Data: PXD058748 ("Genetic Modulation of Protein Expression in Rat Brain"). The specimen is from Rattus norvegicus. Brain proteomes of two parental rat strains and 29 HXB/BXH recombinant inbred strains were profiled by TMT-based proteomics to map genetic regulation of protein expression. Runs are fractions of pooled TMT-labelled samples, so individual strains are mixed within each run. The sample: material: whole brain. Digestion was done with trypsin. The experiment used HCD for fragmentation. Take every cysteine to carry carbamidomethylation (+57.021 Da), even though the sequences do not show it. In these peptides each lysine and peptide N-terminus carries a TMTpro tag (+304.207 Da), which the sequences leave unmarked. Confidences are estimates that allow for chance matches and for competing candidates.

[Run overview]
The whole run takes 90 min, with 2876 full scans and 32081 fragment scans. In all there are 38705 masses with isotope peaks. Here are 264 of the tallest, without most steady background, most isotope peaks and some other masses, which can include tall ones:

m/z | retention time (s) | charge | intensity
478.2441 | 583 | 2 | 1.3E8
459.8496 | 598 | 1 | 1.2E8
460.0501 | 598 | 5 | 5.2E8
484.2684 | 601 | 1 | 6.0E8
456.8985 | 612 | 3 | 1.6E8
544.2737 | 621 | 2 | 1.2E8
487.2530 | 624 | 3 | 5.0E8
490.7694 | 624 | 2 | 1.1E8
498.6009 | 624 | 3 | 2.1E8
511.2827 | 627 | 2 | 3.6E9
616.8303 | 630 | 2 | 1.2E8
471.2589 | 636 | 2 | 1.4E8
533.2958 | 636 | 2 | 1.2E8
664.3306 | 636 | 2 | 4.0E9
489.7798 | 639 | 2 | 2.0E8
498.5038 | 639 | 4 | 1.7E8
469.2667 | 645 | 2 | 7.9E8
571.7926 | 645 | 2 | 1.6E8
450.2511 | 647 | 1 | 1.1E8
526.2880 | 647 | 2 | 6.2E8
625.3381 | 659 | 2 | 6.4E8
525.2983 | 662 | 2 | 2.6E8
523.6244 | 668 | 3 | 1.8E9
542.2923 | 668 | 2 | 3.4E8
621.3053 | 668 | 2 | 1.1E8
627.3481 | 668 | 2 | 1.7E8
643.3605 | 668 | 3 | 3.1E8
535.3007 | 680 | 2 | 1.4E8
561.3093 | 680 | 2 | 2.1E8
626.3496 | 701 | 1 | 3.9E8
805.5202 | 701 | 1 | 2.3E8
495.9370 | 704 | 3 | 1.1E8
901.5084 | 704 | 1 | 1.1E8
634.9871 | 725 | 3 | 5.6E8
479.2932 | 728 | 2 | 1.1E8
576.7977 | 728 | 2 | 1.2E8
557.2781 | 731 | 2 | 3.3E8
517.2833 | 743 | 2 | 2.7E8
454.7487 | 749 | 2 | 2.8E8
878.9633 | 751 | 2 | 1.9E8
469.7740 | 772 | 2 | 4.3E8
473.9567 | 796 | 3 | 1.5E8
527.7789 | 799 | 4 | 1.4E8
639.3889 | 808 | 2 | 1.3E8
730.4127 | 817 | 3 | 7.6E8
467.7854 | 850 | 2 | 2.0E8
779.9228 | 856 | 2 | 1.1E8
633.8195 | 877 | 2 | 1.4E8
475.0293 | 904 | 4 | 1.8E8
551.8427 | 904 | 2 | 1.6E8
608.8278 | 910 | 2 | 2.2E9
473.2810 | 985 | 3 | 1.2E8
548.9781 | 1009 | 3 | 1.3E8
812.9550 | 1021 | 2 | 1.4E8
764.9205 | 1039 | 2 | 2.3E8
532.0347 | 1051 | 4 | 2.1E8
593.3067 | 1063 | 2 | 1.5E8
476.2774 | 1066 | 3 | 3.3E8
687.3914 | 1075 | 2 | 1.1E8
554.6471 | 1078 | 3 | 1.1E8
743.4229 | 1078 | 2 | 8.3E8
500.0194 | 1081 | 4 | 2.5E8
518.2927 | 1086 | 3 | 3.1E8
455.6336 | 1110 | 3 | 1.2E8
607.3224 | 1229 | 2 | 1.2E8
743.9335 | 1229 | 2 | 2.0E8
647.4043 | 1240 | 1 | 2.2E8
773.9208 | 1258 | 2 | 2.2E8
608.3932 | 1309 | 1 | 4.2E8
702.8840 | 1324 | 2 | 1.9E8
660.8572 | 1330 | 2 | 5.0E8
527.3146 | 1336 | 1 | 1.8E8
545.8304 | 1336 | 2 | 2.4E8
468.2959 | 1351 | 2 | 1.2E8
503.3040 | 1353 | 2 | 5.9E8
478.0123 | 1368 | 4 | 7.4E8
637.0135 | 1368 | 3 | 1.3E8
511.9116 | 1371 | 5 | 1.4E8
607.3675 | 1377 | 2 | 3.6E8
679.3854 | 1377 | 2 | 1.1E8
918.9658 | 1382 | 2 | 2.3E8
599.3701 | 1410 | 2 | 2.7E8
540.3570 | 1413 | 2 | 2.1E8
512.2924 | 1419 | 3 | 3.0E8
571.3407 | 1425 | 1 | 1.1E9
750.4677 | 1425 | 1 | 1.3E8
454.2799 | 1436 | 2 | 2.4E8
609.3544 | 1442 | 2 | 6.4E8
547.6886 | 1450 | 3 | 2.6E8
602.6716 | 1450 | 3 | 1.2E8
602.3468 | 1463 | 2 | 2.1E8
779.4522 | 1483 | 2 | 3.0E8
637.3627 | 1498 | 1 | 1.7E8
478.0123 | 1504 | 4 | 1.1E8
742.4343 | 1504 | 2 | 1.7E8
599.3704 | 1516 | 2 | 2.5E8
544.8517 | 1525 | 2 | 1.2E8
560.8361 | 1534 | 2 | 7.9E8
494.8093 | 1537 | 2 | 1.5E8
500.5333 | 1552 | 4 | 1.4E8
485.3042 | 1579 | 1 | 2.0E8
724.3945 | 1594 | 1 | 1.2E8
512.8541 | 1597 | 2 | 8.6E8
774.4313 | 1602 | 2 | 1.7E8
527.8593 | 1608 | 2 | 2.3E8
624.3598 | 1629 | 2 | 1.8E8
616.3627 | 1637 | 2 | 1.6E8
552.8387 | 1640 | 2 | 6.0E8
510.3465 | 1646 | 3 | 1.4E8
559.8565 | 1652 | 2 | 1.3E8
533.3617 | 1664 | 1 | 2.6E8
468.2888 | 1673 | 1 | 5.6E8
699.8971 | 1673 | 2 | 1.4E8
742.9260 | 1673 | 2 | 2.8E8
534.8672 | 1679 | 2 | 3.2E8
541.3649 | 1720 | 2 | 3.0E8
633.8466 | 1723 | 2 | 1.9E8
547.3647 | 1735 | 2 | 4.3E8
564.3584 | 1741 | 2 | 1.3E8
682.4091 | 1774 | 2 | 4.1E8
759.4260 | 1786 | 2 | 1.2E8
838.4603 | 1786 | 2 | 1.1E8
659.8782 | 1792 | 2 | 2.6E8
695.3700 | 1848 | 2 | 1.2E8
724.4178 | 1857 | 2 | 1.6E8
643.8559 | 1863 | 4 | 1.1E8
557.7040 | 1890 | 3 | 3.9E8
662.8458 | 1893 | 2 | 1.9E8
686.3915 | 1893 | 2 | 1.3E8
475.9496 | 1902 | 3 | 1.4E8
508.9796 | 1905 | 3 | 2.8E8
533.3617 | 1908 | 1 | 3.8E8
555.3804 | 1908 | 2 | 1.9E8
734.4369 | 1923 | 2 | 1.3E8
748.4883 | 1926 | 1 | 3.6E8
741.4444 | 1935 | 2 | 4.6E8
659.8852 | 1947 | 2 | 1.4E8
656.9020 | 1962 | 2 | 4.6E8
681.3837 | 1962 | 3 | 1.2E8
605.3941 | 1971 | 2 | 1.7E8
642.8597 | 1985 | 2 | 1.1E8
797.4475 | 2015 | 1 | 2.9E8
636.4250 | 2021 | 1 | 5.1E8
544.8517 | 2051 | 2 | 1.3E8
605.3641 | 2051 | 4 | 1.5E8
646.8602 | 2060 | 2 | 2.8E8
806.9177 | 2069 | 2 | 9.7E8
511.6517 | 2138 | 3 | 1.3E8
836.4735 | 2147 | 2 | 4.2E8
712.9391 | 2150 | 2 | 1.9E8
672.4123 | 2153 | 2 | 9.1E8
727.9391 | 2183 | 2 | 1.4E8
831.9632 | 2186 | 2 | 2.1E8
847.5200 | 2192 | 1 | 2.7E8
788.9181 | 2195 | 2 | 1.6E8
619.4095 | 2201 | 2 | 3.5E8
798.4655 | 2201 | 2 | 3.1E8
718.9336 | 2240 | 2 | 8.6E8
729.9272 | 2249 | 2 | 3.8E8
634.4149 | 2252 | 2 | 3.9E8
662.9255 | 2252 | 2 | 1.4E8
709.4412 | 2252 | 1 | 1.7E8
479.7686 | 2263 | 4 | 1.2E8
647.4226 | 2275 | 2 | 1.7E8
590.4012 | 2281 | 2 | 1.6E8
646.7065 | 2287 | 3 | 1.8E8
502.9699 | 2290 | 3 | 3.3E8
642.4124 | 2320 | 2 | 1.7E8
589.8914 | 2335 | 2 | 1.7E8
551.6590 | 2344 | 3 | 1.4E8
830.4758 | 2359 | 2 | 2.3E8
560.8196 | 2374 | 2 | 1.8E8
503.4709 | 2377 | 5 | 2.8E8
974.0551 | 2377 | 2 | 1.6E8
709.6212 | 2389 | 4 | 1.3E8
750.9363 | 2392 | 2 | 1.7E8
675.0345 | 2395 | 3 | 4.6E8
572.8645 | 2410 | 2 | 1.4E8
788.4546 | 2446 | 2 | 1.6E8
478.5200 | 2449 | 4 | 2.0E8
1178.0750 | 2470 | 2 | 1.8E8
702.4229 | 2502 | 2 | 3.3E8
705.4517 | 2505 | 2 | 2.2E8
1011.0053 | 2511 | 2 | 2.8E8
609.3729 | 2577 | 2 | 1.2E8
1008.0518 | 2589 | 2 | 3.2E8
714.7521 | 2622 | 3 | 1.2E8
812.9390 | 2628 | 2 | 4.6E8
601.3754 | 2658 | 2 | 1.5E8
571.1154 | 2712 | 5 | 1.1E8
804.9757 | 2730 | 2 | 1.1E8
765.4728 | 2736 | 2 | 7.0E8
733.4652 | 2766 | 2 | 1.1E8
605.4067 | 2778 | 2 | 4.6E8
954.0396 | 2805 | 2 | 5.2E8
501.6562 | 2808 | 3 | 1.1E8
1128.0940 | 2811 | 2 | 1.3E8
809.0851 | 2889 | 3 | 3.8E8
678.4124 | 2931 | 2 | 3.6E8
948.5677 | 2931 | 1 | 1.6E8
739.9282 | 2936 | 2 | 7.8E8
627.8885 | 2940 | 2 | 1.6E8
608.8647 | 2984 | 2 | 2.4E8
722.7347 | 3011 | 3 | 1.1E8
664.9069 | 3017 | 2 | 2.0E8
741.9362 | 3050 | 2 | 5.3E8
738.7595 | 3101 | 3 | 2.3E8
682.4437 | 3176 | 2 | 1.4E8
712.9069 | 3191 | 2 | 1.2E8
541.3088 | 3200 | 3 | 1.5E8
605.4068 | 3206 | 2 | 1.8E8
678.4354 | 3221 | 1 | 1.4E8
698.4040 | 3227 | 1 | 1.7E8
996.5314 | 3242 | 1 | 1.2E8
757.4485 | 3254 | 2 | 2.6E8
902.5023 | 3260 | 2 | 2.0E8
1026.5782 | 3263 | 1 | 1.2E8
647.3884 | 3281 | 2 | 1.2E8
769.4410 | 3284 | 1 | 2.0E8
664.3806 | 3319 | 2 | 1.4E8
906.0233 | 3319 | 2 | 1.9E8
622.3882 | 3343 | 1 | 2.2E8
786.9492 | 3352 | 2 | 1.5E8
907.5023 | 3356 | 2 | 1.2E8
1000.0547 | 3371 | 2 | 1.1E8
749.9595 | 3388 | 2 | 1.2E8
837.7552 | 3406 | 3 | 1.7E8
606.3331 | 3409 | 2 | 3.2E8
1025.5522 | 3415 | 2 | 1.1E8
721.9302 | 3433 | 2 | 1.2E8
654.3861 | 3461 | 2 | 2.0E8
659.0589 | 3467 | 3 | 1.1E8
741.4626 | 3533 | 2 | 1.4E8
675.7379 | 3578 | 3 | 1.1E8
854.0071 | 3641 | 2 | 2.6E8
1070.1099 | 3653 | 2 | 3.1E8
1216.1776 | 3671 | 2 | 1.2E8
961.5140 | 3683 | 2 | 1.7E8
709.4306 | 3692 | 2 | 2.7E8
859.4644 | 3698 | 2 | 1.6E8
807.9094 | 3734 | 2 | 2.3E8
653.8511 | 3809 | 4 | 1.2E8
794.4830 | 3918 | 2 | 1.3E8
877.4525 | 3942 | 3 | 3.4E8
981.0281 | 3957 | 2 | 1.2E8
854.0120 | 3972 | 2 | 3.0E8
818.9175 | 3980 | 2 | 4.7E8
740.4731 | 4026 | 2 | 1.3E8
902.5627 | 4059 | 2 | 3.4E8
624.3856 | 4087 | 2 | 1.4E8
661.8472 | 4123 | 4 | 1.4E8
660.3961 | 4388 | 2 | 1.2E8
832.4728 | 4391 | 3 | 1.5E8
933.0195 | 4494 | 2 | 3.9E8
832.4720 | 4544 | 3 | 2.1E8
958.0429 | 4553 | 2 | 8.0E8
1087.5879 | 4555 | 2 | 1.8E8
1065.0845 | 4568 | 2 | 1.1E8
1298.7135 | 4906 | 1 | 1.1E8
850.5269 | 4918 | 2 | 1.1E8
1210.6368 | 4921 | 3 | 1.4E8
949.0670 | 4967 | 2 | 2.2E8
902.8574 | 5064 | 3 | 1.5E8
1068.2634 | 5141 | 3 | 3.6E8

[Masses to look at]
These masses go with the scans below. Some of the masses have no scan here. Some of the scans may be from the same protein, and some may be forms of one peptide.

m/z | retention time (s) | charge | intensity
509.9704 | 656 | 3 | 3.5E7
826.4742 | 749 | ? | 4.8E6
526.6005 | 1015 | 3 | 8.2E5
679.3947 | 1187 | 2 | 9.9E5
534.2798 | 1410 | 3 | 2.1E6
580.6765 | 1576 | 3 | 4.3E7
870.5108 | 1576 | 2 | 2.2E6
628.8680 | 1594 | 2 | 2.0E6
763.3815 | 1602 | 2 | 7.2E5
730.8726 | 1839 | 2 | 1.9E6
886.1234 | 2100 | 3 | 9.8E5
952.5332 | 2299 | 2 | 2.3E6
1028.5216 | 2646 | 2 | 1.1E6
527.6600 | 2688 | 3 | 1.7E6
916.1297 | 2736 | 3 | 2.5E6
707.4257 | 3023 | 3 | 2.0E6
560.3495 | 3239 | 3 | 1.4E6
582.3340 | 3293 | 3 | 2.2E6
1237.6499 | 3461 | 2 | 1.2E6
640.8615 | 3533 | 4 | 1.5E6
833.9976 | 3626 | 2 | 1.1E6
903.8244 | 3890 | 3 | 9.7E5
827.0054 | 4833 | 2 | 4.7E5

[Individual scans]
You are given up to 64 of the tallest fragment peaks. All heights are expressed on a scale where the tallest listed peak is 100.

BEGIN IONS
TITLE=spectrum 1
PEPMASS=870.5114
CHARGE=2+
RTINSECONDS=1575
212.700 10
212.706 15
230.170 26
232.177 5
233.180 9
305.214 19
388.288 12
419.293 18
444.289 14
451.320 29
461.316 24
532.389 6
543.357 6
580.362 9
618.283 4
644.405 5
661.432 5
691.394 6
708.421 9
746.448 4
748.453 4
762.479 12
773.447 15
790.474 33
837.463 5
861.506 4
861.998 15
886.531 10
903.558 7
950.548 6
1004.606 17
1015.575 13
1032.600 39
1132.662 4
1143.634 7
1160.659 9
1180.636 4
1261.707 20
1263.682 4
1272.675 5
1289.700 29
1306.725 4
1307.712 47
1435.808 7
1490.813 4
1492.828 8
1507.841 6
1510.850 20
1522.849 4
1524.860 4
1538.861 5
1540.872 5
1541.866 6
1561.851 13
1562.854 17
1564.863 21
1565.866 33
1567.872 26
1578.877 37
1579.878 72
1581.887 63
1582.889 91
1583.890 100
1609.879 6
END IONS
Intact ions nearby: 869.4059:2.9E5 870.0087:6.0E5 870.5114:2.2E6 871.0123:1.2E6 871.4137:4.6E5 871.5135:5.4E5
Annotation: whole tag at 305.214, y1 at 451.320, b1 at 461.316, a2 at 532.389, b2-NH3 at 543.357, y2 at 580.362, b3-NH3 at 644.405, b3 at 661.432, y3-NH3 at 691.394, y3 at 708.421, a4 at 762.479, b4-NH3 at 773.447, b4 at 790.474, y4 at 837.463, p-H2O 2+ at 861.506, p-NH3 2+ at 861.998, b5-NH3 at 886.531, b5 at 903.558, y5 at 950.548, a6 at 1004.606, b6-NH3 at 1015.575, b6 at 1032.600, a7 at 1132.662, b7-NH3 at 1143.634, b7 at 1160.659, y7 at 1180.636, y8-H2O at 1261.707, b8-NH3 at 1272.675, b8 at 1289.700
Putative IDs:
1) RVTELEQEK (secure)
Protein: a variant or close relative of Unconventional myosin-Va (Myo5a, Q9QYF3)

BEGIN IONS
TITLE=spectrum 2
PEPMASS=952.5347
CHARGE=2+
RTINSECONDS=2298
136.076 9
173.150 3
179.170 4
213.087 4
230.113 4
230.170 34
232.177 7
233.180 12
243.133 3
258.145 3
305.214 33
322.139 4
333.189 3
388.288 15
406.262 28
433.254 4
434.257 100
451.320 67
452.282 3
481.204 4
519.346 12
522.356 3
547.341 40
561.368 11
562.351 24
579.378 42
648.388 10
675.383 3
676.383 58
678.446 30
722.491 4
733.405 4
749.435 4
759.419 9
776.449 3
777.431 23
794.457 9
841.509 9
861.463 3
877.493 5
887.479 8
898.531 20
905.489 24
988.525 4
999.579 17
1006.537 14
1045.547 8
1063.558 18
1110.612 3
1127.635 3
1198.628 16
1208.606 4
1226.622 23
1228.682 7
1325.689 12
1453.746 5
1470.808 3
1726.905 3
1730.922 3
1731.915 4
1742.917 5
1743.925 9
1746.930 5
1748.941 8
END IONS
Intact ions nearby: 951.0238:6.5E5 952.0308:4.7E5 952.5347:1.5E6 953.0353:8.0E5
Annotation: imm(Y) at 136.076, int. TQ at 230.113, int. LE at 243.133, whole tag at 305.214, int. TGY at 322.139, a1 at 406.262, b1 at 434.257, y1 at 451.320, a2 at 519.346, b2 at 547.341, y2-H2O at 561.368, y2-NH3 at 562.351, y2 at 579.378, a3 at 648.388, b3 at 676.383, y3 at 678.446, a4 at 749.435, b4-H2O at 759.419, b4 at 777.431, y4 at 841.509, a5 at 877.493, b5-H2O at 887.479, y5 at 898.531, b5 at 905.489, b6-H2O at 988.525, y6 at 999.579, b6 at 1006.537, b7-H2O at 1045.547, b7 at 1063.558, y7-NH3 at 1110.612, y7 at 1127.635, a8 at 1198.628, b8-H2O at 1208.606, b8 at 1226.622, y8 at 1228.682, b9 at 1325.689, b10 at 1453.746, y10 at 1470.808
Putative IDs:
1) ELETQTGYVQK (secure)
Protein: Janus kinase and microtubule interacting protein 2 (Jakmip2, A0A0G2JT21)

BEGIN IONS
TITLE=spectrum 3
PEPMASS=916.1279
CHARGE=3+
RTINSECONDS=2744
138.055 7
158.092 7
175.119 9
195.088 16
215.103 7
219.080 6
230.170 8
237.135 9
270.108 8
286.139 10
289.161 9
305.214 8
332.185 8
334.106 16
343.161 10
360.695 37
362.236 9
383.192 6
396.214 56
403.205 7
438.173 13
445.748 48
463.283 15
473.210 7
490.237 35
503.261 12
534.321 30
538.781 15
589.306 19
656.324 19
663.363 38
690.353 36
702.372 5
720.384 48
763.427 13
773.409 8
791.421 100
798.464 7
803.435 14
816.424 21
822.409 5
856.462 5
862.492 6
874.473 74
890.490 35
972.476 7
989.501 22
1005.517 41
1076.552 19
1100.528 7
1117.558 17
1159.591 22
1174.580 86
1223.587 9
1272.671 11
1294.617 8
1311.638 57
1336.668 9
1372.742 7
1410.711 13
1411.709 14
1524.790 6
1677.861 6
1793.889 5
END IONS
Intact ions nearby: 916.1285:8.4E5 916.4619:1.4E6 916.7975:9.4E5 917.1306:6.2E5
Annotation: y1-NH3 at 158.092, y1 at 175.119, int. HG at 195.088, int. VD at 215.103, int. AM[Oxidation] at 219.080, int. VH at 237.135, int. AVD at 286.139, y3 at 289.161, whole tag at 305.214, int. DAM[Oxidation] at 334.106, int. GAVD at 343.161, b1 at 362.236, y4 at 403.205, int. HGQD at 438.173, b2 at 463.283, y5-NH3 at 473.210, y5 at 490.237, b3 at 534.321, y6 at 589.306, y13 2+ at 656.324, b4 at 663.363, y7 at 690.353, b5-H2O at 702.372, b5 at 720.384, a6 at 763.427, b6-H2O at 773.409, b6 at 791.421, y8 at 803.435, y9-H2O at 856.462, a7 at 862.492, y9 at 874.473, b7 at 890.490, b17 2+ at 972.476, y10 at 989.501, b8 at 1005.517, b9 at 1076.552, y11-NH3 at 1100.528, y11 at 1117.558, b10-CH4SO at 1159.591, y12 at 1174.580, b10 at 1223.587, b11-CH4SO at 1272.671, y13-NH3 at 1294.617, y13 at 1311.638, b11 at 1336.668, y14 at 1410.711, y14 M+1 at 1411.709, y17-CH4SO at 1677.861
Putative IDs:
1) GTAEGAVDAM[Oxidation]LVHGQDAITVSNGGR (secure)
Protein: ER membrane protein complex subunit 1 (Emc1, A0A8I5ZYA8)

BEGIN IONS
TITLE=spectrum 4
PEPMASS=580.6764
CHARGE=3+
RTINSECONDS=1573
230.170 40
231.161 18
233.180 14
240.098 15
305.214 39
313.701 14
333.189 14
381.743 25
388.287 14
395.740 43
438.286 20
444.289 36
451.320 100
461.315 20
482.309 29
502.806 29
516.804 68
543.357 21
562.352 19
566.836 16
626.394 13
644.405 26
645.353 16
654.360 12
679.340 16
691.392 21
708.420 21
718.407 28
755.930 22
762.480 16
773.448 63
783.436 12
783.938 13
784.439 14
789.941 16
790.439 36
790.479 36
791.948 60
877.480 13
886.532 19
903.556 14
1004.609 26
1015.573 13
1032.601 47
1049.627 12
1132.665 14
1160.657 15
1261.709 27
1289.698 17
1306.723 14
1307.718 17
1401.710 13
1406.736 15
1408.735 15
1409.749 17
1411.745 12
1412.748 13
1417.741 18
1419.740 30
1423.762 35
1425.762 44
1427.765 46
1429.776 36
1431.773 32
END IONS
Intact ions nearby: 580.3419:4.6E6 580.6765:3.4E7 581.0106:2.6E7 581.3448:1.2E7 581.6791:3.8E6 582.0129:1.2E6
The same neutral mass as scan 1, at another charge and at about the same time. Shared peaks include scan 1's b1, b4, b5, b6, b7, b8, y1 and y3.
Annotation: b1 2+ at 231.161, whole tag at 305.214, b4 2+ at 395.740, y1 at 451.320, b1 at 461.315, b6 2+ at 516.804, b2-NH3 at 543.357, y2-H2O at 562.352, b3-NH3 at 644.405, b8 2+ at 645.353, y3-NH3 at 691.392, y3 at 708.420, a4 at 762.480, b4-NH3 at 773.448, b4 at 790.479, b5-NH3 at 886.532, b5 at 903.556, a6 at 1004.609, b6-NH3 at 1015.573, b6 at 1032.601, a7 at 1132.665, b7 at 1160.657, a8 at 1261.709, b8 at 1289.698
Putative IDs:
1) RVTELEQEK (secure)
Protein: a variant or close relative of Unconventional myosin-Va (Myo5a, Q9QYF3)

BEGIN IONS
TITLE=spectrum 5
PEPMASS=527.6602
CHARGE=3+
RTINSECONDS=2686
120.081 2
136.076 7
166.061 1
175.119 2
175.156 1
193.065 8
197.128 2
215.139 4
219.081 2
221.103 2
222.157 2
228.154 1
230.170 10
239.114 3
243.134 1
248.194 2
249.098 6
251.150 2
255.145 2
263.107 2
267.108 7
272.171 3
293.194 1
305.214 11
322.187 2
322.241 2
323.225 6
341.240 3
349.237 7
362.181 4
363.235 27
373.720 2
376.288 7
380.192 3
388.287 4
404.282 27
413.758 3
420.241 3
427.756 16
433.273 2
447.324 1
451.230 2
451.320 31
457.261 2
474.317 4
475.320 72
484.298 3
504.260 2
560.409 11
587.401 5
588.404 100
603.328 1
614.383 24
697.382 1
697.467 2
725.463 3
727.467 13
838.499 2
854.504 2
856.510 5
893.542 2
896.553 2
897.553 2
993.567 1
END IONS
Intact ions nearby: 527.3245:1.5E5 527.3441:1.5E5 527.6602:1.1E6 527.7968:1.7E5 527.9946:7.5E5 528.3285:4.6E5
Annotation: imm(Y) at 136.076, int. EL-CO at 215.139, int. HE-CO at 239.114, int. EL at 243.134, int. HE-H2O at 249.098, int. LH at 251.150, int. HE at 267.108, whole tag at 305.214, int. ALH at 322.187, int. LHE-H2O at 362.181, b4 2+ at 363.235, a1 at 376.288, int. LHE at 380.192, b1 at 404.282, y4-NH3 2+ at 420.241, b5 2+ at 427.756, a2 at 447.324, int. ALHE at 451.230, y1 at 451.320, b2 at 475.320, b6 2+ at 484.298, a3 at 560.409, b3 at 588.404, y2 at 614.383, a4 at 697.467, b4 at 725.463, y3 at 727.467, y4-H2O at 838.499, b5 at 854.504, y4 at 856.510, y5 at 993.567
Putative IDs:
1) VALHELYK (secure)
Protein: Plexin-B1 (Plxnb1, D3ZDX5)

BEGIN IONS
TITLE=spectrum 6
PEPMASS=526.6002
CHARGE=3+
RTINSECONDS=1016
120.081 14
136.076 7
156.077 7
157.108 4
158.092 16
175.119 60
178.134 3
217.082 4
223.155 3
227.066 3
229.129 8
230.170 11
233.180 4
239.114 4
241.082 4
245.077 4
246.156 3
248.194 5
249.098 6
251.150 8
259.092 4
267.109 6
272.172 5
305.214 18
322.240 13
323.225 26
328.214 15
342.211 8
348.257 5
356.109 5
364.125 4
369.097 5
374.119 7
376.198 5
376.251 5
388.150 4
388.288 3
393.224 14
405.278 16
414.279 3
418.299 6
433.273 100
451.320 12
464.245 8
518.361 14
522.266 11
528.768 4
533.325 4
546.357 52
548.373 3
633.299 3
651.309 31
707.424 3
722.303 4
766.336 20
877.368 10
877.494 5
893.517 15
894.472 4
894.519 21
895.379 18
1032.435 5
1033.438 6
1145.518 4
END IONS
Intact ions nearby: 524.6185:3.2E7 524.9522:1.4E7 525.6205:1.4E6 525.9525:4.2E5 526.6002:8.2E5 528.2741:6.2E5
Annotation: imm(F) at 120.081, y1-H2O at 157.108, y1-NH3 at 158.092, y1 at 175.119, int. ED-CO at 217.082, int. LH-CO at 223.155, int. ED-H2O at 227.066, y2-NH3 at 229.129, int. HE-CO at 239.114, int. EE-H2O at 241.082, int. ED at 245.077, y2 at 246.156, int. HE-H2O at 249.098, int. LH at 251.150, int. EE at 259.092, int. HE at 267.109, whole tag at 305.214, b3 2+ at 342.211, int. EDE-H2O at 356.109, int. EDE at 374.119, y3-NH3 at 376.198, y3 at 393.224, a1 at 405.278, b1 at 433.273, b5 2+ at 464.245, a2 at 518.361, y4 at 522.266, b6 2+ at 528.768, b2 at 546.357, y5-H2O at 633.299, y5 at 651.309, y6 at 766.336, y7-H2O at 877.368, y7 at 895.379, y8 at 1032.435, y8 M+1 at 1033.438, y9 at 1145.518
Putative IDs:
1) QLHEDEEFAR (secure)
Protein: Replication factor C subunit 1 (Rfc1, A6JDF1)

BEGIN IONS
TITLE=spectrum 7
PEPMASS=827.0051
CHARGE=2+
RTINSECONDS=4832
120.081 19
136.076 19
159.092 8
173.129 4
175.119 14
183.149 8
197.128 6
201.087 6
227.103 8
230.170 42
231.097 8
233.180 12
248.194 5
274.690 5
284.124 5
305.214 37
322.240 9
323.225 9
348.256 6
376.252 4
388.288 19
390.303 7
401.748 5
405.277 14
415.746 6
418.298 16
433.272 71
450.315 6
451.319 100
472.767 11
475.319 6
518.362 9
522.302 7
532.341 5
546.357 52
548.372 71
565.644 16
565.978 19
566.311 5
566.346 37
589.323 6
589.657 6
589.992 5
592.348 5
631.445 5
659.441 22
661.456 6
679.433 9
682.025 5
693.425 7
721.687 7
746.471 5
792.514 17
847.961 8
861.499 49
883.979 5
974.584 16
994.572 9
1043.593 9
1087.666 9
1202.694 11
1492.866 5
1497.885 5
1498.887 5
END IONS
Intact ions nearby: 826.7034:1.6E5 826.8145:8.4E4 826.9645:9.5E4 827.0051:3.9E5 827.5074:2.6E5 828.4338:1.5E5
Annotation: whole tag at 305.214, a1 at 405.277, b1 at 433.272, y1 at 451.319, a2 at 518.362, b2 at 546.357, y2 at 566.346, a3 at 631.445, b3 at 659.441, y3 at 679.433, b4 at 746.471, y4 at 792.514, b5 at 861.499, b6 at 974.584, y6 at 994.572, b7 at 1087.666, b8 at 1202.694
Putative IDs:
1) QLLSDLIDK (secure)
Protein: a variant or close relative of Plexin-A4 (Plxna4, D3ZES7)

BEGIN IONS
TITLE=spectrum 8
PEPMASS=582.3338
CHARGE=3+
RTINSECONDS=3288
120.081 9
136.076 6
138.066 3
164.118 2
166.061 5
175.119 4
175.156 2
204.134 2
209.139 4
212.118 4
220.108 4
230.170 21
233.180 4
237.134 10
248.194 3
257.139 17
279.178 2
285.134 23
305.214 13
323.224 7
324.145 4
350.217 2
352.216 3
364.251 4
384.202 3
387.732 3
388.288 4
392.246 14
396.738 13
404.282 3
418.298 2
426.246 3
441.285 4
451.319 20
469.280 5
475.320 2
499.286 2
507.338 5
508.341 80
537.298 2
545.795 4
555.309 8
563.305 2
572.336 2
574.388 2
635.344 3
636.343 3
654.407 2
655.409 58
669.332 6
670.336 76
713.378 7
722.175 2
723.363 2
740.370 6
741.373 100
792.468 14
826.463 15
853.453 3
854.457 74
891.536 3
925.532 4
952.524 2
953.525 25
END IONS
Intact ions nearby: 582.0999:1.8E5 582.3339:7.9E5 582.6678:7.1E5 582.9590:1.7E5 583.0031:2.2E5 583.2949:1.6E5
Annotation: imm(F) at 120.081, imm(Y) at 136.076, int. VH-CO at 209.139, int. VH at 237.134, int. HF-CO at 257.139, int. HF at 285.134, whole tag at 305.214, int. LVH at 350.217, a1 at 364.251, int. VHF at 384.202, b1 at 392.246, y4 2+ at 396.738, y1 at 451.319, y2 at 508.341, b2-H2O at 537.298, b7 2+ at 545.795, b2 at 555.309, y3 at 655.409, b3 at 670.336, a4 at 713.378, b4-H2O at 723.363, b4 at 741.373, y4 at 792.468, a5 at 826.463, b5 at 854.457, y5 at 891.536, a6 at 925.532, b6 at 953.525
Putative IDs:
1) SYDALVHFGK (secure)
Protein: Receptor expression-enhancing protein (Reep1, A0A8I6AG42)

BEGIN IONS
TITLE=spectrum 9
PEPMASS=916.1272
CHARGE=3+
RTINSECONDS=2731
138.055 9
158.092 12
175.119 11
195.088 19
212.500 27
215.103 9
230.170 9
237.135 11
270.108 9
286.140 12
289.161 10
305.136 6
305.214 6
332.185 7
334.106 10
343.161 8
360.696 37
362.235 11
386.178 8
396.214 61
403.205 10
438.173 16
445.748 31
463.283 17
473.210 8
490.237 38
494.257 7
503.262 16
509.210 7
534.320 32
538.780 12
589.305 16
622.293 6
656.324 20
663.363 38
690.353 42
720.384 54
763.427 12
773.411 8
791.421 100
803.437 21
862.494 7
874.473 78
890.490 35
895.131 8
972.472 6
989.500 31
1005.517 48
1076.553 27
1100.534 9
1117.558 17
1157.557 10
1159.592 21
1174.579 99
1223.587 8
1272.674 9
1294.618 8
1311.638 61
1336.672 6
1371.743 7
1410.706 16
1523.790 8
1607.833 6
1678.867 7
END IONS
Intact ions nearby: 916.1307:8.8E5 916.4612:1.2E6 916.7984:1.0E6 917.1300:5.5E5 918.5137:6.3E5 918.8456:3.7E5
Same precursor as scan 3 and at about the same time. Shared peaks include that scan's y8, y9, y10, y11, y12, y13, y13 2+ and y14.
Annotation: y1-NH3 at 158.092, y1 at 175.119, int. HG at 195.088, int. VD at 215.103, int. VH at 237.135, int. AVD at 286.140, y3 at 289.161, whole tag at 305.214, int. DAM[Oxidation] at 334.106, int. GAVD at 343.161, b1 at 362.235, y4-NH3 at 386.178, y4 at 403.205, int. HGQD at 438.173, b2 at 463.283, y5-NH3 at 473.210, y5 at 490.237, b3 at 534.320, y6 at 589.305, y13 2+ at 656.324, b4 at 663.363, y7 at 690.353, b5 at 720.384, a6 at 763.427, b6-H2O at 773.411, b6 at 791.421, y8 at 803.437, a7 at 862.494, y9 at 874.473, b7 at 890.490, b17 2+ at 972.472, y10 at 989.500, b8 at 1005.517, b9 at 1076.553, y11-NH3 at 1100.534, y11 at 1117.558, y12-NH3 at 1157.557, b10-CH4SO at 1159.592, y12 at 1174.579, b10 at 1223.587, b11-CH4SO at 1272.674, y13-NH3 at 1294.618, y13 at 1311.638, b11 at 1336.672, b12-CH4SO at 1371.743, y14 at 1410.706, y15 at 1523.790
Putative IDs:
1) GTAEGAVDAM[Oxidation]LVHGQDAITVSNGGR (secure)
Protein: ER membrane protein complex subunit 1 (Emc1, A0A8I5ZYA8)

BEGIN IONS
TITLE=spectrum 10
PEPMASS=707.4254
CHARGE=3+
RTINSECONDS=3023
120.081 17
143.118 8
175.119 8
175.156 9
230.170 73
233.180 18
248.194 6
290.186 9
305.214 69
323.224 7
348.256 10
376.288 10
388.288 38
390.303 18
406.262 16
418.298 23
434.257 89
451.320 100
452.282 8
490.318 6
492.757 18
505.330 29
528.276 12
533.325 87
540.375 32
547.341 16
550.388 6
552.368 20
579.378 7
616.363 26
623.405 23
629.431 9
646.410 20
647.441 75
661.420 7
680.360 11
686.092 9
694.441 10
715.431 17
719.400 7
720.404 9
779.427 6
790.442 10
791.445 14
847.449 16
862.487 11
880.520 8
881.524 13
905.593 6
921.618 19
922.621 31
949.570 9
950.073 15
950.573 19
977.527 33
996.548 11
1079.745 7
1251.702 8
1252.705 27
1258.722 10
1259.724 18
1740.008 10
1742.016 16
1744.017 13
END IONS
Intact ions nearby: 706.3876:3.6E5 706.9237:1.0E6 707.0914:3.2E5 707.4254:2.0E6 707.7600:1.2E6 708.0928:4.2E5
Annotation: imm(F) at 120.081, whole tag at 305.214, a1 at 406.262, b1 at 434.257, y1 at 451.320, a2 at 505.330, b2 at 533.325, y4 2+ at 540.375, y2 at 550.388, b3-CH4SO at 616.363, y3-H2O at 629.431, y3 at 647.441, b3 at 680.360, p-CH4SO 3+ at 686.092, b4-CH4SO at 715.431, b4 at 779.427, b6-CH4SO at 977.527, y4 at 1079.745
Putative IDs:
1) EVM[Oxidation]VFDKPVK (secure)
Protein: Polyamine oxidase (Paox, A0A8I6AEP5)

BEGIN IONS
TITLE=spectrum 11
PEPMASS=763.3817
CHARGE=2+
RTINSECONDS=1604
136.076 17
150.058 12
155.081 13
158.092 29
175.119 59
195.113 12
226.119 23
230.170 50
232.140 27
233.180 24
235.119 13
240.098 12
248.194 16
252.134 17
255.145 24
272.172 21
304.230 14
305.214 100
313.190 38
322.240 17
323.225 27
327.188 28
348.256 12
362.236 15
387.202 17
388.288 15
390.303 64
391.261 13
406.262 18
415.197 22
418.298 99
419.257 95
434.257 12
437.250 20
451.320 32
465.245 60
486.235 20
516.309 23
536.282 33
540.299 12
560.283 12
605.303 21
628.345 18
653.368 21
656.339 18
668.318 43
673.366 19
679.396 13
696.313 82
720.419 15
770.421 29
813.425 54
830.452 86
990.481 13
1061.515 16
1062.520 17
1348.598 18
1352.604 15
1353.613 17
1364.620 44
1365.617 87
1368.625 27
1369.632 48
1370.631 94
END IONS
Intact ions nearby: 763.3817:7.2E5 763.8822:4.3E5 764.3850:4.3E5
Annotation: imm(Y) at 136.076, y1-NH3 at 158.092, y1 at 175.119, int. PPG at 252.134, whole tag at 305.214, int. PPGY at 415.197, a1 at 437.250, b1 at 465.245, int. PPGYA at 486.235, b2 at 536.282, a3 at 668.318, b3 at 696.313, y8-NH3 at 813.425, y8 at 830.452, y9 at 990.481, y10 at 1061.515, y10 M+1 at 1062.520
Putative IDs:
1) CACPPGYAGIR (favoured)
Protein: Netrin G2 (Ntng2, A0A8I5ZVI0), if the peptide is right

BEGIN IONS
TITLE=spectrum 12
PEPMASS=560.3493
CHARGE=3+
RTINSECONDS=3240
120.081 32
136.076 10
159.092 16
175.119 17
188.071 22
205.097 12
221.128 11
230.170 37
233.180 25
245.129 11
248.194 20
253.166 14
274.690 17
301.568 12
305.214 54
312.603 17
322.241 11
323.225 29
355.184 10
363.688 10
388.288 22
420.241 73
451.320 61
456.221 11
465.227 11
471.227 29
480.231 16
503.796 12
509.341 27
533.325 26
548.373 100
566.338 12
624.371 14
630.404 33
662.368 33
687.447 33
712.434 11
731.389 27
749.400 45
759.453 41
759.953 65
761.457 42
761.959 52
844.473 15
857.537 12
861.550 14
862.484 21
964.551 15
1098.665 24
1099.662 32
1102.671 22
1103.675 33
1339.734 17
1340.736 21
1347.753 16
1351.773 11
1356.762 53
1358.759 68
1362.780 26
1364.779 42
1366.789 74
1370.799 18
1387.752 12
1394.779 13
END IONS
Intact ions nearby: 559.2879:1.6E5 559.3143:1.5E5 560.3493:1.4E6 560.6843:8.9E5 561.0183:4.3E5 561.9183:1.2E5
Annotation: y2 2+ at 274.690, whole tag at 305.214, b1 at 420.241, y1 at 451.320, y6 2+ at 509.341, b2 at 533.325, y2 at 548.373, b7 2+ at 566.338, y8 2+ at 630.404, b3 at 662.368, y3-NH3 at 687.447, b4-H2O at 731.389, b4 at 749.400, b5-H2O at 844.473, b5 at 862.484
Putative IDs:
1) DLESIIRPK (secure)
Protein: tRNA-queuosine alpha-mannosyltransferase (Gtdc1, Q53E76)

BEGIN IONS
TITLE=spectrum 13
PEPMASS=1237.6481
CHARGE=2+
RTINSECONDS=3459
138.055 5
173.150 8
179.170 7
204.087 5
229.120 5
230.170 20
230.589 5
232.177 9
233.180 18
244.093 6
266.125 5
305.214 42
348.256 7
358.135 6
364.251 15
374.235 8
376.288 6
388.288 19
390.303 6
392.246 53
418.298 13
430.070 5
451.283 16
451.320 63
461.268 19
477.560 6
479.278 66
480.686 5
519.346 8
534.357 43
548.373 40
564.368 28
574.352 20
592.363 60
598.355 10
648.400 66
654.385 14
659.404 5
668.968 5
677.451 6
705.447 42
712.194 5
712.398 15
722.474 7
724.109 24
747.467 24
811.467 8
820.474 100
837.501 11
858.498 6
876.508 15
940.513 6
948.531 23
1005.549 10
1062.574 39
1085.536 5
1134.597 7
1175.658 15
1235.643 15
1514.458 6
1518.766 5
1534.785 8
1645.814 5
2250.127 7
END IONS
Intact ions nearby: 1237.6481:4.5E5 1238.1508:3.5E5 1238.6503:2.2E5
Annotation: int. LD at 229.120, int. DQ at 244.093, whole tag at 305.214, int. DQN at 358.135, a1 at 364.251, b1 at 392.246, a2 at 451.283, y1 at 451.320, b2-H2O at 461.268, b2 at 479.278, y2-CH4SO at 534.357, a3 at 564.368, b3-H2O at 574.352, b3 at 592.363, y2 at 598.355, y3-CH4SO at 648.400, a4 at 677.451, b4 at 705.447, y3 at 712.398, y4-CH4SO at 747.467, y4 at 811.467, b5 at 820.474, y5-CH4SO at 876.508, y5 at 940.513, b6 at 948.531, y6-CH4SO at 1005.549, b7 at 1062.574, y7-CH4SO at 1134.597, b8 at 1175.658, y8-CH4SO at 1235.643, b11 at 1534.785, b12-H2O at 1645.814
Putative IDs:
1) SSLLDQNLTEEEVNM[Oxidation]K (secure)
Protein: Dystonin (Dst, A0A8I5ZQD4)

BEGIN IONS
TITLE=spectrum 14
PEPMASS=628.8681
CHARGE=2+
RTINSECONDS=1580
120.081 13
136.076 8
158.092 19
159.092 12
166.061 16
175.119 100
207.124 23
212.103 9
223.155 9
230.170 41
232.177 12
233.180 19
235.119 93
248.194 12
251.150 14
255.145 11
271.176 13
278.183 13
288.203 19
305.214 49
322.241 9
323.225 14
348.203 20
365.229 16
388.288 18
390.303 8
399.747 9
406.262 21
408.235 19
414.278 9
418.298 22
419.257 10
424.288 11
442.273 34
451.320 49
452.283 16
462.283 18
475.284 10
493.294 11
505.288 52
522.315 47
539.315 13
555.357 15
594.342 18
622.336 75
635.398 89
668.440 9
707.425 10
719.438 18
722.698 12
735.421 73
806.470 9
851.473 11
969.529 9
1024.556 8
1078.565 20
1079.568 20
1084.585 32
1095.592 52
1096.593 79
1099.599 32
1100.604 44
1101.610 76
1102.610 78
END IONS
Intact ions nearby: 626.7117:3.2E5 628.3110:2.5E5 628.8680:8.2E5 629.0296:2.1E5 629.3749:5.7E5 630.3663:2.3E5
Annotation: y1-NH3 at 158.092, y1 at 175.119, y2-NH3 at 271.176, y2 at 288.203, whole tag at 305.214, int. LPH at 348.203, b1 at 406.262, y3-NH3 at 408.235, b2-H2O at 475.284, b2 at 493.294, y4-NH3 at 505.288, y4 at 522.315, a3 at 594.342, b3 at 622.336, y5 at 635.398, a4 at 707.425, b4 at 735.421, y7 at 851.473, b6 at 969.529
Putative IDs:
1) TSELPHLR (secure)
Protein: Unconventional myosin-Va (Myo5a, Q9QYF3)

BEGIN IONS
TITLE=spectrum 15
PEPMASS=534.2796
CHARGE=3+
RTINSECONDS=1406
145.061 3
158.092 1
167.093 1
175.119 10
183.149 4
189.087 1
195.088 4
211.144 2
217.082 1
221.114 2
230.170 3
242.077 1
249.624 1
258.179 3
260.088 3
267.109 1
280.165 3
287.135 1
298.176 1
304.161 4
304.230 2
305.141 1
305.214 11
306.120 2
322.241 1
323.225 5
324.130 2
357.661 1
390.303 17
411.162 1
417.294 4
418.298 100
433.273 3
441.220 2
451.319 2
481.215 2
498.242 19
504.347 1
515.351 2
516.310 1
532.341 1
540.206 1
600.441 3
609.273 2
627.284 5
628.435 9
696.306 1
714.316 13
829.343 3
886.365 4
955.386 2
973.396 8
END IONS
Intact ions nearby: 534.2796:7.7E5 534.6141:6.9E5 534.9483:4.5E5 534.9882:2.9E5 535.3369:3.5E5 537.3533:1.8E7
Annotation: int. SG at 145.061, y1-NH3 at 158.092, int. GH-CO at 167.093, y1 at 175.119, int. PL-CO at 183.149, int. SE-CO at 189.087, int. GH at 195.088, int. PL at 211.144, int. SE at 217.082, y3 2+ at 221.114, int. SGD-H2O at 242.077, y4 2+ at 249.624, int. SGD at 260.088, int. HE at 267.109, int. PLS-H2O at 280.165, y2-NH3 at 287.135, int. PLS at 298.176, y2 at 304.161, y5-H2O 2+ at 305.141, whole tag at 305.214, int. EGH-H2O at 306.120, int. EGH at 324.130, y6 2+ at 357.661, a1 at 390.303, int. SEGH at 411.162, b1 at 418.298, y3 at 441.220, y4-NH3 at 481.215, y4 at 498.242, b2 at 515.351, a3 at 600.441, y5-H2O at 609.273, y5 at 627.284, b3 at 628.435, y6-H2O at 696.306, y6 at 714.316, y7 at 829.343, y8 at 886.365, y9-H2O at 955.386, y9 at 973.396
Putative IDs:
1) LPLSGDSEGHER (secure)
Protein: Triple functional domain protein (Trio, F1M0Z1)

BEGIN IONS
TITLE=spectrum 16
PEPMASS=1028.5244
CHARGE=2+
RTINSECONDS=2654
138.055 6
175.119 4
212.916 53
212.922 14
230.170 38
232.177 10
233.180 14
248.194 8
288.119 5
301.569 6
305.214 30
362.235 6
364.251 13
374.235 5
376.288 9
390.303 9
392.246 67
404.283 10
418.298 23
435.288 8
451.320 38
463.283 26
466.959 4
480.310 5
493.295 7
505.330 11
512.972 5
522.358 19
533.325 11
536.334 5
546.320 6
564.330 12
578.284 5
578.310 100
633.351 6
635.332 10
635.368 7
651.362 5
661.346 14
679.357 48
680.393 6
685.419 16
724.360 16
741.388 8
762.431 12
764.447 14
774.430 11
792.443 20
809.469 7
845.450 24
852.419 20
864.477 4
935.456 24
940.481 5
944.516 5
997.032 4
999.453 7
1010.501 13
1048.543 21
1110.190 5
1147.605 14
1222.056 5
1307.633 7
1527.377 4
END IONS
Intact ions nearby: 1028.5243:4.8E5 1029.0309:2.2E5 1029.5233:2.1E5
Annotation: whole tag at 305.214, a1 at 364.251, b1 at 392.246, y1 at 451.320, b2 at 493.295, y2-NH3 at 505.330, y2 at 522.358, a3 at 536.334, b3-H2O at 546.320, b3 at 564.330, y3 at 685.419, b4 at 724.360, y4 at 845.450, b5 at 852.419, b6-CH4SO at 935.456, y5 at 944.516, b6 at 999.453, b7-CH4SO at 1048.543, b8-CH4SO at 1147.605, b9-CH4SO at 1307.633
Putative IDs:
1) STACQM[Oxidation]LVCYAK (secure)
Protein: Importin 5 (Ipo5, A0ABK0LAL4)

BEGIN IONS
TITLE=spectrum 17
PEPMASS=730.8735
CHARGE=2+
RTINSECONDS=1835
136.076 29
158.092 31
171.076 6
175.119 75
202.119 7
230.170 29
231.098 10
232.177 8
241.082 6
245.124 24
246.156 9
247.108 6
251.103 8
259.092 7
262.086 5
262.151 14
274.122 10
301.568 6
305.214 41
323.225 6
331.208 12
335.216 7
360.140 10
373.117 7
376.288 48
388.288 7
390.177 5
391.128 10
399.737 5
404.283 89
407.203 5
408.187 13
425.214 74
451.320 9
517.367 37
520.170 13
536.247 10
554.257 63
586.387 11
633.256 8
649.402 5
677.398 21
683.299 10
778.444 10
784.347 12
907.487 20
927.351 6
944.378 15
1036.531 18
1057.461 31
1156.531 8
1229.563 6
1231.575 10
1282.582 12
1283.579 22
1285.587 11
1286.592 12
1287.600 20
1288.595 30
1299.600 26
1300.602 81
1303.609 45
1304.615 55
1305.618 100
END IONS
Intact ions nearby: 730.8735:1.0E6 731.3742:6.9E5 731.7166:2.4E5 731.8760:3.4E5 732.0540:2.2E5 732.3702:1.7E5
Annotation: imm(Y) at 136.076, y1-NH3 at 158.092, y1 at 175.119, int. TE at 231.098, int. EE-H2O at 241.082, y2-NH3 at 245.124, int. YS at 251.103, int. EE at 259.092, int. CT at 262.086, y2 at 262.151, int. LC at 274.122, whole tag at 305.214, int. TEE at 360.140, int. CTE-H2O at 373.117, a1 at 376.288, int. CTE at 391.128, b1 at 404.283, y3-H2O at 407.203, y3-NH3 at 408.187, y3 at 425.214, b2 at 517.367, int. CTEE at 520.170, y4-H2O at 536.247, y4 at 554.257, a3 at 649.402, b3 at 677.398, y5 at 683.299, b4 at 778.444, y6 at 784.347, b5 at 907.487, y7-NH3 at 927.351, y7 at 944.378, b6 at 1036.531, y8 at 1057.461
Putative IDs:
1) VLCTEEYSR (secure)
Protein: Netrin G2 (Ntng2, A0A8I5ZVI0)

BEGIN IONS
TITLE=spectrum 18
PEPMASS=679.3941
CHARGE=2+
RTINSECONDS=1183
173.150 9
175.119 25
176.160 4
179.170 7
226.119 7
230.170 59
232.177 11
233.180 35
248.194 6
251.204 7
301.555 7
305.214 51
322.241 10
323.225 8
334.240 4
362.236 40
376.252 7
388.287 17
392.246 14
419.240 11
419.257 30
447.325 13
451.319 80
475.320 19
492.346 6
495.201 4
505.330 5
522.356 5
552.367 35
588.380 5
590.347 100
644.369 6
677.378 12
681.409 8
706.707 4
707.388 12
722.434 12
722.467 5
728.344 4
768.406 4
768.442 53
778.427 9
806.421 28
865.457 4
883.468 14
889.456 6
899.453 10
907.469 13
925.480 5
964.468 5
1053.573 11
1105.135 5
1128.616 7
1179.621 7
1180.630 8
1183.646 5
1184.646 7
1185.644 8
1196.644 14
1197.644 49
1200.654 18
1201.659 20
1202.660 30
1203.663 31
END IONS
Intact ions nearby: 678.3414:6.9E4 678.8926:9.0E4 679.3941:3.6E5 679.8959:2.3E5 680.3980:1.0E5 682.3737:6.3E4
Annotation: whole tag at 305.214, a1 at 334.240, b1 at 362.236, a2 at 447.325, y1 at 451.319, b2 at 475.320, y2 at 552.367, b3 at 590.347, b4 at 677.378, y3 at 681.409, y4 at 768.442, a5 at 778.427, b5 at 806.421, y5-H2O at 865.457, y5 at 883.468, b6-H2O at 889.456, b6 at 907.469
Putative IDs:
1) GLDSETK (probable)
Protein: M phase phosphoprotein 6 (Mphosph6, M0RDX0)

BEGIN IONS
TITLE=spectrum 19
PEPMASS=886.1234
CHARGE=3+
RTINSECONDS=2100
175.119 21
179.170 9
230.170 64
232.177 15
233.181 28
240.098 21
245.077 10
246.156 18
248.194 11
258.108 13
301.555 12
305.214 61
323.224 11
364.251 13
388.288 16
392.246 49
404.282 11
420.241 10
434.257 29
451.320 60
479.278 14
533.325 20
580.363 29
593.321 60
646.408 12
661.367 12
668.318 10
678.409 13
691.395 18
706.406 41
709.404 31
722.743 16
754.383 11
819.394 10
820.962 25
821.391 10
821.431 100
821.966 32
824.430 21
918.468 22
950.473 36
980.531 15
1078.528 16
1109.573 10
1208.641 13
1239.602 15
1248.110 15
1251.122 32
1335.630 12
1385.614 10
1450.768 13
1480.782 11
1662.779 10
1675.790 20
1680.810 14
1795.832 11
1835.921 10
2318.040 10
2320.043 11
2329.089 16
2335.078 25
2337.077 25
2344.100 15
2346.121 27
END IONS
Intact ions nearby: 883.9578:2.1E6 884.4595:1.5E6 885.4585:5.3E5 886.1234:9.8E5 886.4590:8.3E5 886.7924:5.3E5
Annotation: int. EQ-H2O at 240.098, int. DE at 245.077, int. EQ at 258.108, whole tag at 305.214, a1 at 364.251, b1 at 392.246, y1 at 451.320, b2 at 479.278, y2 at 580.363, b3 at 593.321, y8 2+ at 661.367, a4 at 678.409, y3-H2O at 691.395, b4 at 706.406, y3 at 709.404, b5 at 821.431, y4 at 824.430, y12 2+ at 918.468, b6 at 950.473, y5 at 980.531, b7 at 1078.528, y6 at 1109.573, y7 at 1208.641, b9 at 1335.630, y9 at 1450.768, y12 at 1835.921
Putative IDs:
1) SSNLDEQQELVERDEEK (secure)
Protein: Receptor-type tyrosine-protein phosphatase C (Ptprc, P04157)

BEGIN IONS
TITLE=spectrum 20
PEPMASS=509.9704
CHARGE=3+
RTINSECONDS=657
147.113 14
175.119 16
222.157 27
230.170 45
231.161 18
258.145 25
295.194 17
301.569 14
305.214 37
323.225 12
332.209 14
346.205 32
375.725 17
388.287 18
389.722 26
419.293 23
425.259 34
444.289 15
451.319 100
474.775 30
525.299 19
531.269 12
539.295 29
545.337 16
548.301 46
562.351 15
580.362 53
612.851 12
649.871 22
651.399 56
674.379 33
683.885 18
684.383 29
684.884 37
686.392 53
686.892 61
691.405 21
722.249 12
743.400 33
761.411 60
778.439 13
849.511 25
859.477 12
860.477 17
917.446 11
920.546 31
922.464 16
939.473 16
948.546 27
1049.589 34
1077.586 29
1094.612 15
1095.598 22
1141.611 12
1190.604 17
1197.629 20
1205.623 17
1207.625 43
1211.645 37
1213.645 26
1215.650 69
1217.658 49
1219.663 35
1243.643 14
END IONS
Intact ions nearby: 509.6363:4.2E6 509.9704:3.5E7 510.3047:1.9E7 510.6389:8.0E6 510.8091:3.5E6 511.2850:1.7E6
Annotation: b1 2+ at 231.161, int. SVA at 258.145, whole tag at 305.214, b3 2+ at 346.205, b4 2+ at 389.722, y1 at 451.319, b6 2+ at 474.775, y7-H2O 2+ at 525.299, b7 2+ at 539.295, b2-NH3 at 545.337, y2-H2O at 562.351, y2 at 580.362, y3 at 651.399, b3-NH3 at 674.379, b3 at 691.405, b4-NH3 at 761.411, b4 at 778.439, b5-NH3 at 860.477, a6 at 920.546, b6 at 948.546, a7 at 1049.589, b7 at 1077.586
Putative IDs:
1) RTESVAEK (secure)
Protein: Plexin-A4 (Plxna4, D3ZES7)

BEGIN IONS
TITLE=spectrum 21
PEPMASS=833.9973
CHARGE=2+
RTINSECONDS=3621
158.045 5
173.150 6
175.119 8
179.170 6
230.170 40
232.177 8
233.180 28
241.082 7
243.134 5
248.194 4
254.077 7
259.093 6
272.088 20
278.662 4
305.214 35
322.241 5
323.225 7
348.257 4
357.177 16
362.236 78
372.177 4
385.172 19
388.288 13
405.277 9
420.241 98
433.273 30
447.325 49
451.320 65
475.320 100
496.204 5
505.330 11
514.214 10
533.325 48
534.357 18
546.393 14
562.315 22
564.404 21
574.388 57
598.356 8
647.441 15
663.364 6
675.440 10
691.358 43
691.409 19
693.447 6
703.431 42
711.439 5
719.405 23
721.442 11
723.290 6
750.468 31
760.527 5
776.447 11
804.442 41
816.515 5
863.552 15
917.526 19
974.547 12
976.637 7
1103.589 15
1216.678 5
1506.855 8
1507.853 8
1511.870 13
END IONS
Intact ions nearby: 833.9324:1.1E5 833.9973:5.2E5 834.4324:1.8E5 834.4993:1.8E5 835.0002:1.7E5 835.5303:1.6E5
Annotation: whole tag at 305.214, int. EEL at 372.177, a1 at 405.277, b1 at 433.273, y1 at 451.320, y2-H2O at 546.393, b2 at 562.315, y2 at 564.404, a3 at 663.364, y3-H2O at 675.440, b3 at 691.358, y3 at 693.447, y4 at 750.468, a4 at 776.447, b4 at 804.442, y5 at 863.552, b5 at 917.526, b6 at 974.547, y6 at 976.637, b7 at 1103.589, b8 at 1216.678
Putative IDs:
1) QEELLGELK (secure)
Protein: URI1, prefoldin-like chaperone (Uri1, A0ABK0M3M5)

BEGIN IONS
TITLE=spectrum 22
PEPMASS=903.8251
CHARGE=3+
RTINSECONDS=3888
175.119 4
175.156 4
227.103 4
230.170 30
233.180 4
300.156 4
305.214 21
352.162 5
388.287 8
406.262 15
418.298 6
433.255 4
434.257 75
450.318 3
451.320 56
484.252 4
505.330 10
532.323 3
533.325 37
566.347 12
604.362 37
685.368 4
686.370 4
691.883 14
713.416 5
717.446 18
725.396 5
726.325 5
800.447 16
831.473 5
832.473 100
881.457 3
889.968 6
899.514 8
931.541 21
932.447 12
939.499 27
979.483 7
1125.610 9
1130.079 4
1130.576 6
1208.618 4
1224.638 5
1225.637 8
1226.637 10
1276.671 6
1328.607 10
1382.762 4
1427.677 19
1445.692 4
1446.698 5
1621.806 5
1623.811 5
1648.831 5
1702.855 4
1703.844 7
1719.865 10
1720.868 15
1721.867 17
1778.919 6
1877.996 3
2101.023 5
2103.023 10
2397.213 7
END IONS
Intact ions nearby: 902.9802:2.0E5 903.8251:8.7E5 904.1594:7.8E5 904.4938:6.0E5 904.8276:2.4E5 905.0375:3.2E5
Annotation: int. PE at 227.103, int. ALD at 300.156, whole tag at 305.214, a1 at 406.262, b1 at 434.257, y1 at 451.320, int. RTPE at 484.252, a2 at 505.330, b2 at 533.325, y2 at 566.347, b3 at 604.362, y9 2+ at 691.883, y3 at 713.416, b4 at 717.446, y4 at 800.447, b5 at 832.473, y13-NH3 2+ at 881.457, y13 2+ at 889.968, y5 at 899.514, b6 at 931.541, y14 2+ at 939.499, y7 at 1125.610, b18 2+ at 1130.079, b18 2+ M+1 at 1130.576, y9 at 1382.762, y13 at 1778.919, y14 at 1877.996
Putative IDs:
1) EVALDVPSPDRTPEVSFDK (secure)
Protein: Complex I intermediate-associated protein 30, mitochondrial (Ndufaf1, A6HPG9)

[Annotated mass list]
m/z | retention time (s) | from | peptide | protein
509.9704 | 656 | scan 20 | RTESVAEK | Plxna4
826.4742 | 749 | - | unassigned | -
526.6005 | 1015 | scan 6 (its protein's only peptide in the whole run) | QLHEDEEFAR | Rfc1 (rests on one peptide)
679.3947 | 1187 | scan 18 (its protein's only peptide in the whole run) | GLDSETK | Mphosph6 (rests on one peptide)
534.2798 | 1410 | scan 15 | LPLSGDSEGHER | Trio
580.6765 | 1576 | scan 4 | RVTELEQEK | a variant or close relative of Myo5a
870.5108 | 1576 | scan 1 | RVTELEQEK | a variant or close relative of Myo5a
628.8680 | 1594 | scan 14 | TSELPHLR | Myo5a
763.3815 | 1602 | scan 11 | CACPPGYAGIR (uncertain) | Ntng2, if the peptide is right
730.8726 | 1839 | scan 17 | VLCTEEYSR | Ntng2
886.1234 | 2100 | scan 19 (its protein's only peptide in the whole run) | SSNLDEQQELVERDEEK | Ptprc (rests on one peptide)
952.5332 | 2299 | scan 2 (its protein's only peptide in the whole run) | ELETQTGYVQK | Jakmip2 (rests on one peptide)
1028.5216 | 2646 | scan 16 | STACQM[Oxidation]LVCYAK | Ipo5
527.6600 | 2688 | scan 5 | VALHELYK | Plxnb1
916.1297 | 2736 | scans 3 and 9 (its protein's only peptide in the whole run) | GTAEGAVDAM[Oxidation]LVHGQDAITVSNGGR | Emc1 (rests on one peptide)
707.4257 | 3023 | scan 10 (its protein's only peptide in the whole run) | EVM[Oxidation]VFDKPVK | Paox (rests on one peptide)
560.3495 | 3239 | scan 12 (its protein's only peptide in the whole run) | DLESIIRPK | Gtdc1 (rests on one peptide)
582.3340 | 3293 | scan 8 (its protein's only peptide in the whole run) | SYDALVHFGK | Reep1 (rests on one peptide)
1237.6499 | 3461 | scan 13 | SSLLDQNLTEEEVNM[Oxidation]K | Dst
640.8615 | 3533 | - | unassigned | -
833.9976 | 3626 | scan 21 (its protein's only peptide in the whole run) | QEELLGELK | Uri1 (rests on one peptide)
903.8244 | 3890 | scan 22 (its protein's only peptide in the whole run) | EVALDVPSPDRTPEVSFDK | Ndufaf1 (rests on one peptide)
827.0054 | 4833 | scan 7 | QLLSDLIDK | a variant or close relative of Plxna4

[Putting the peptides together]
- Scans 1, 4 and 14: 2 peptides of Unconventional myosin-Va (Myo5a, Q9QYF3) or of its close relatives.
- Scans 7 and 20: 2 peptides of Plexin-A4 (Plxna4, D3ZES7) or of its close relatives.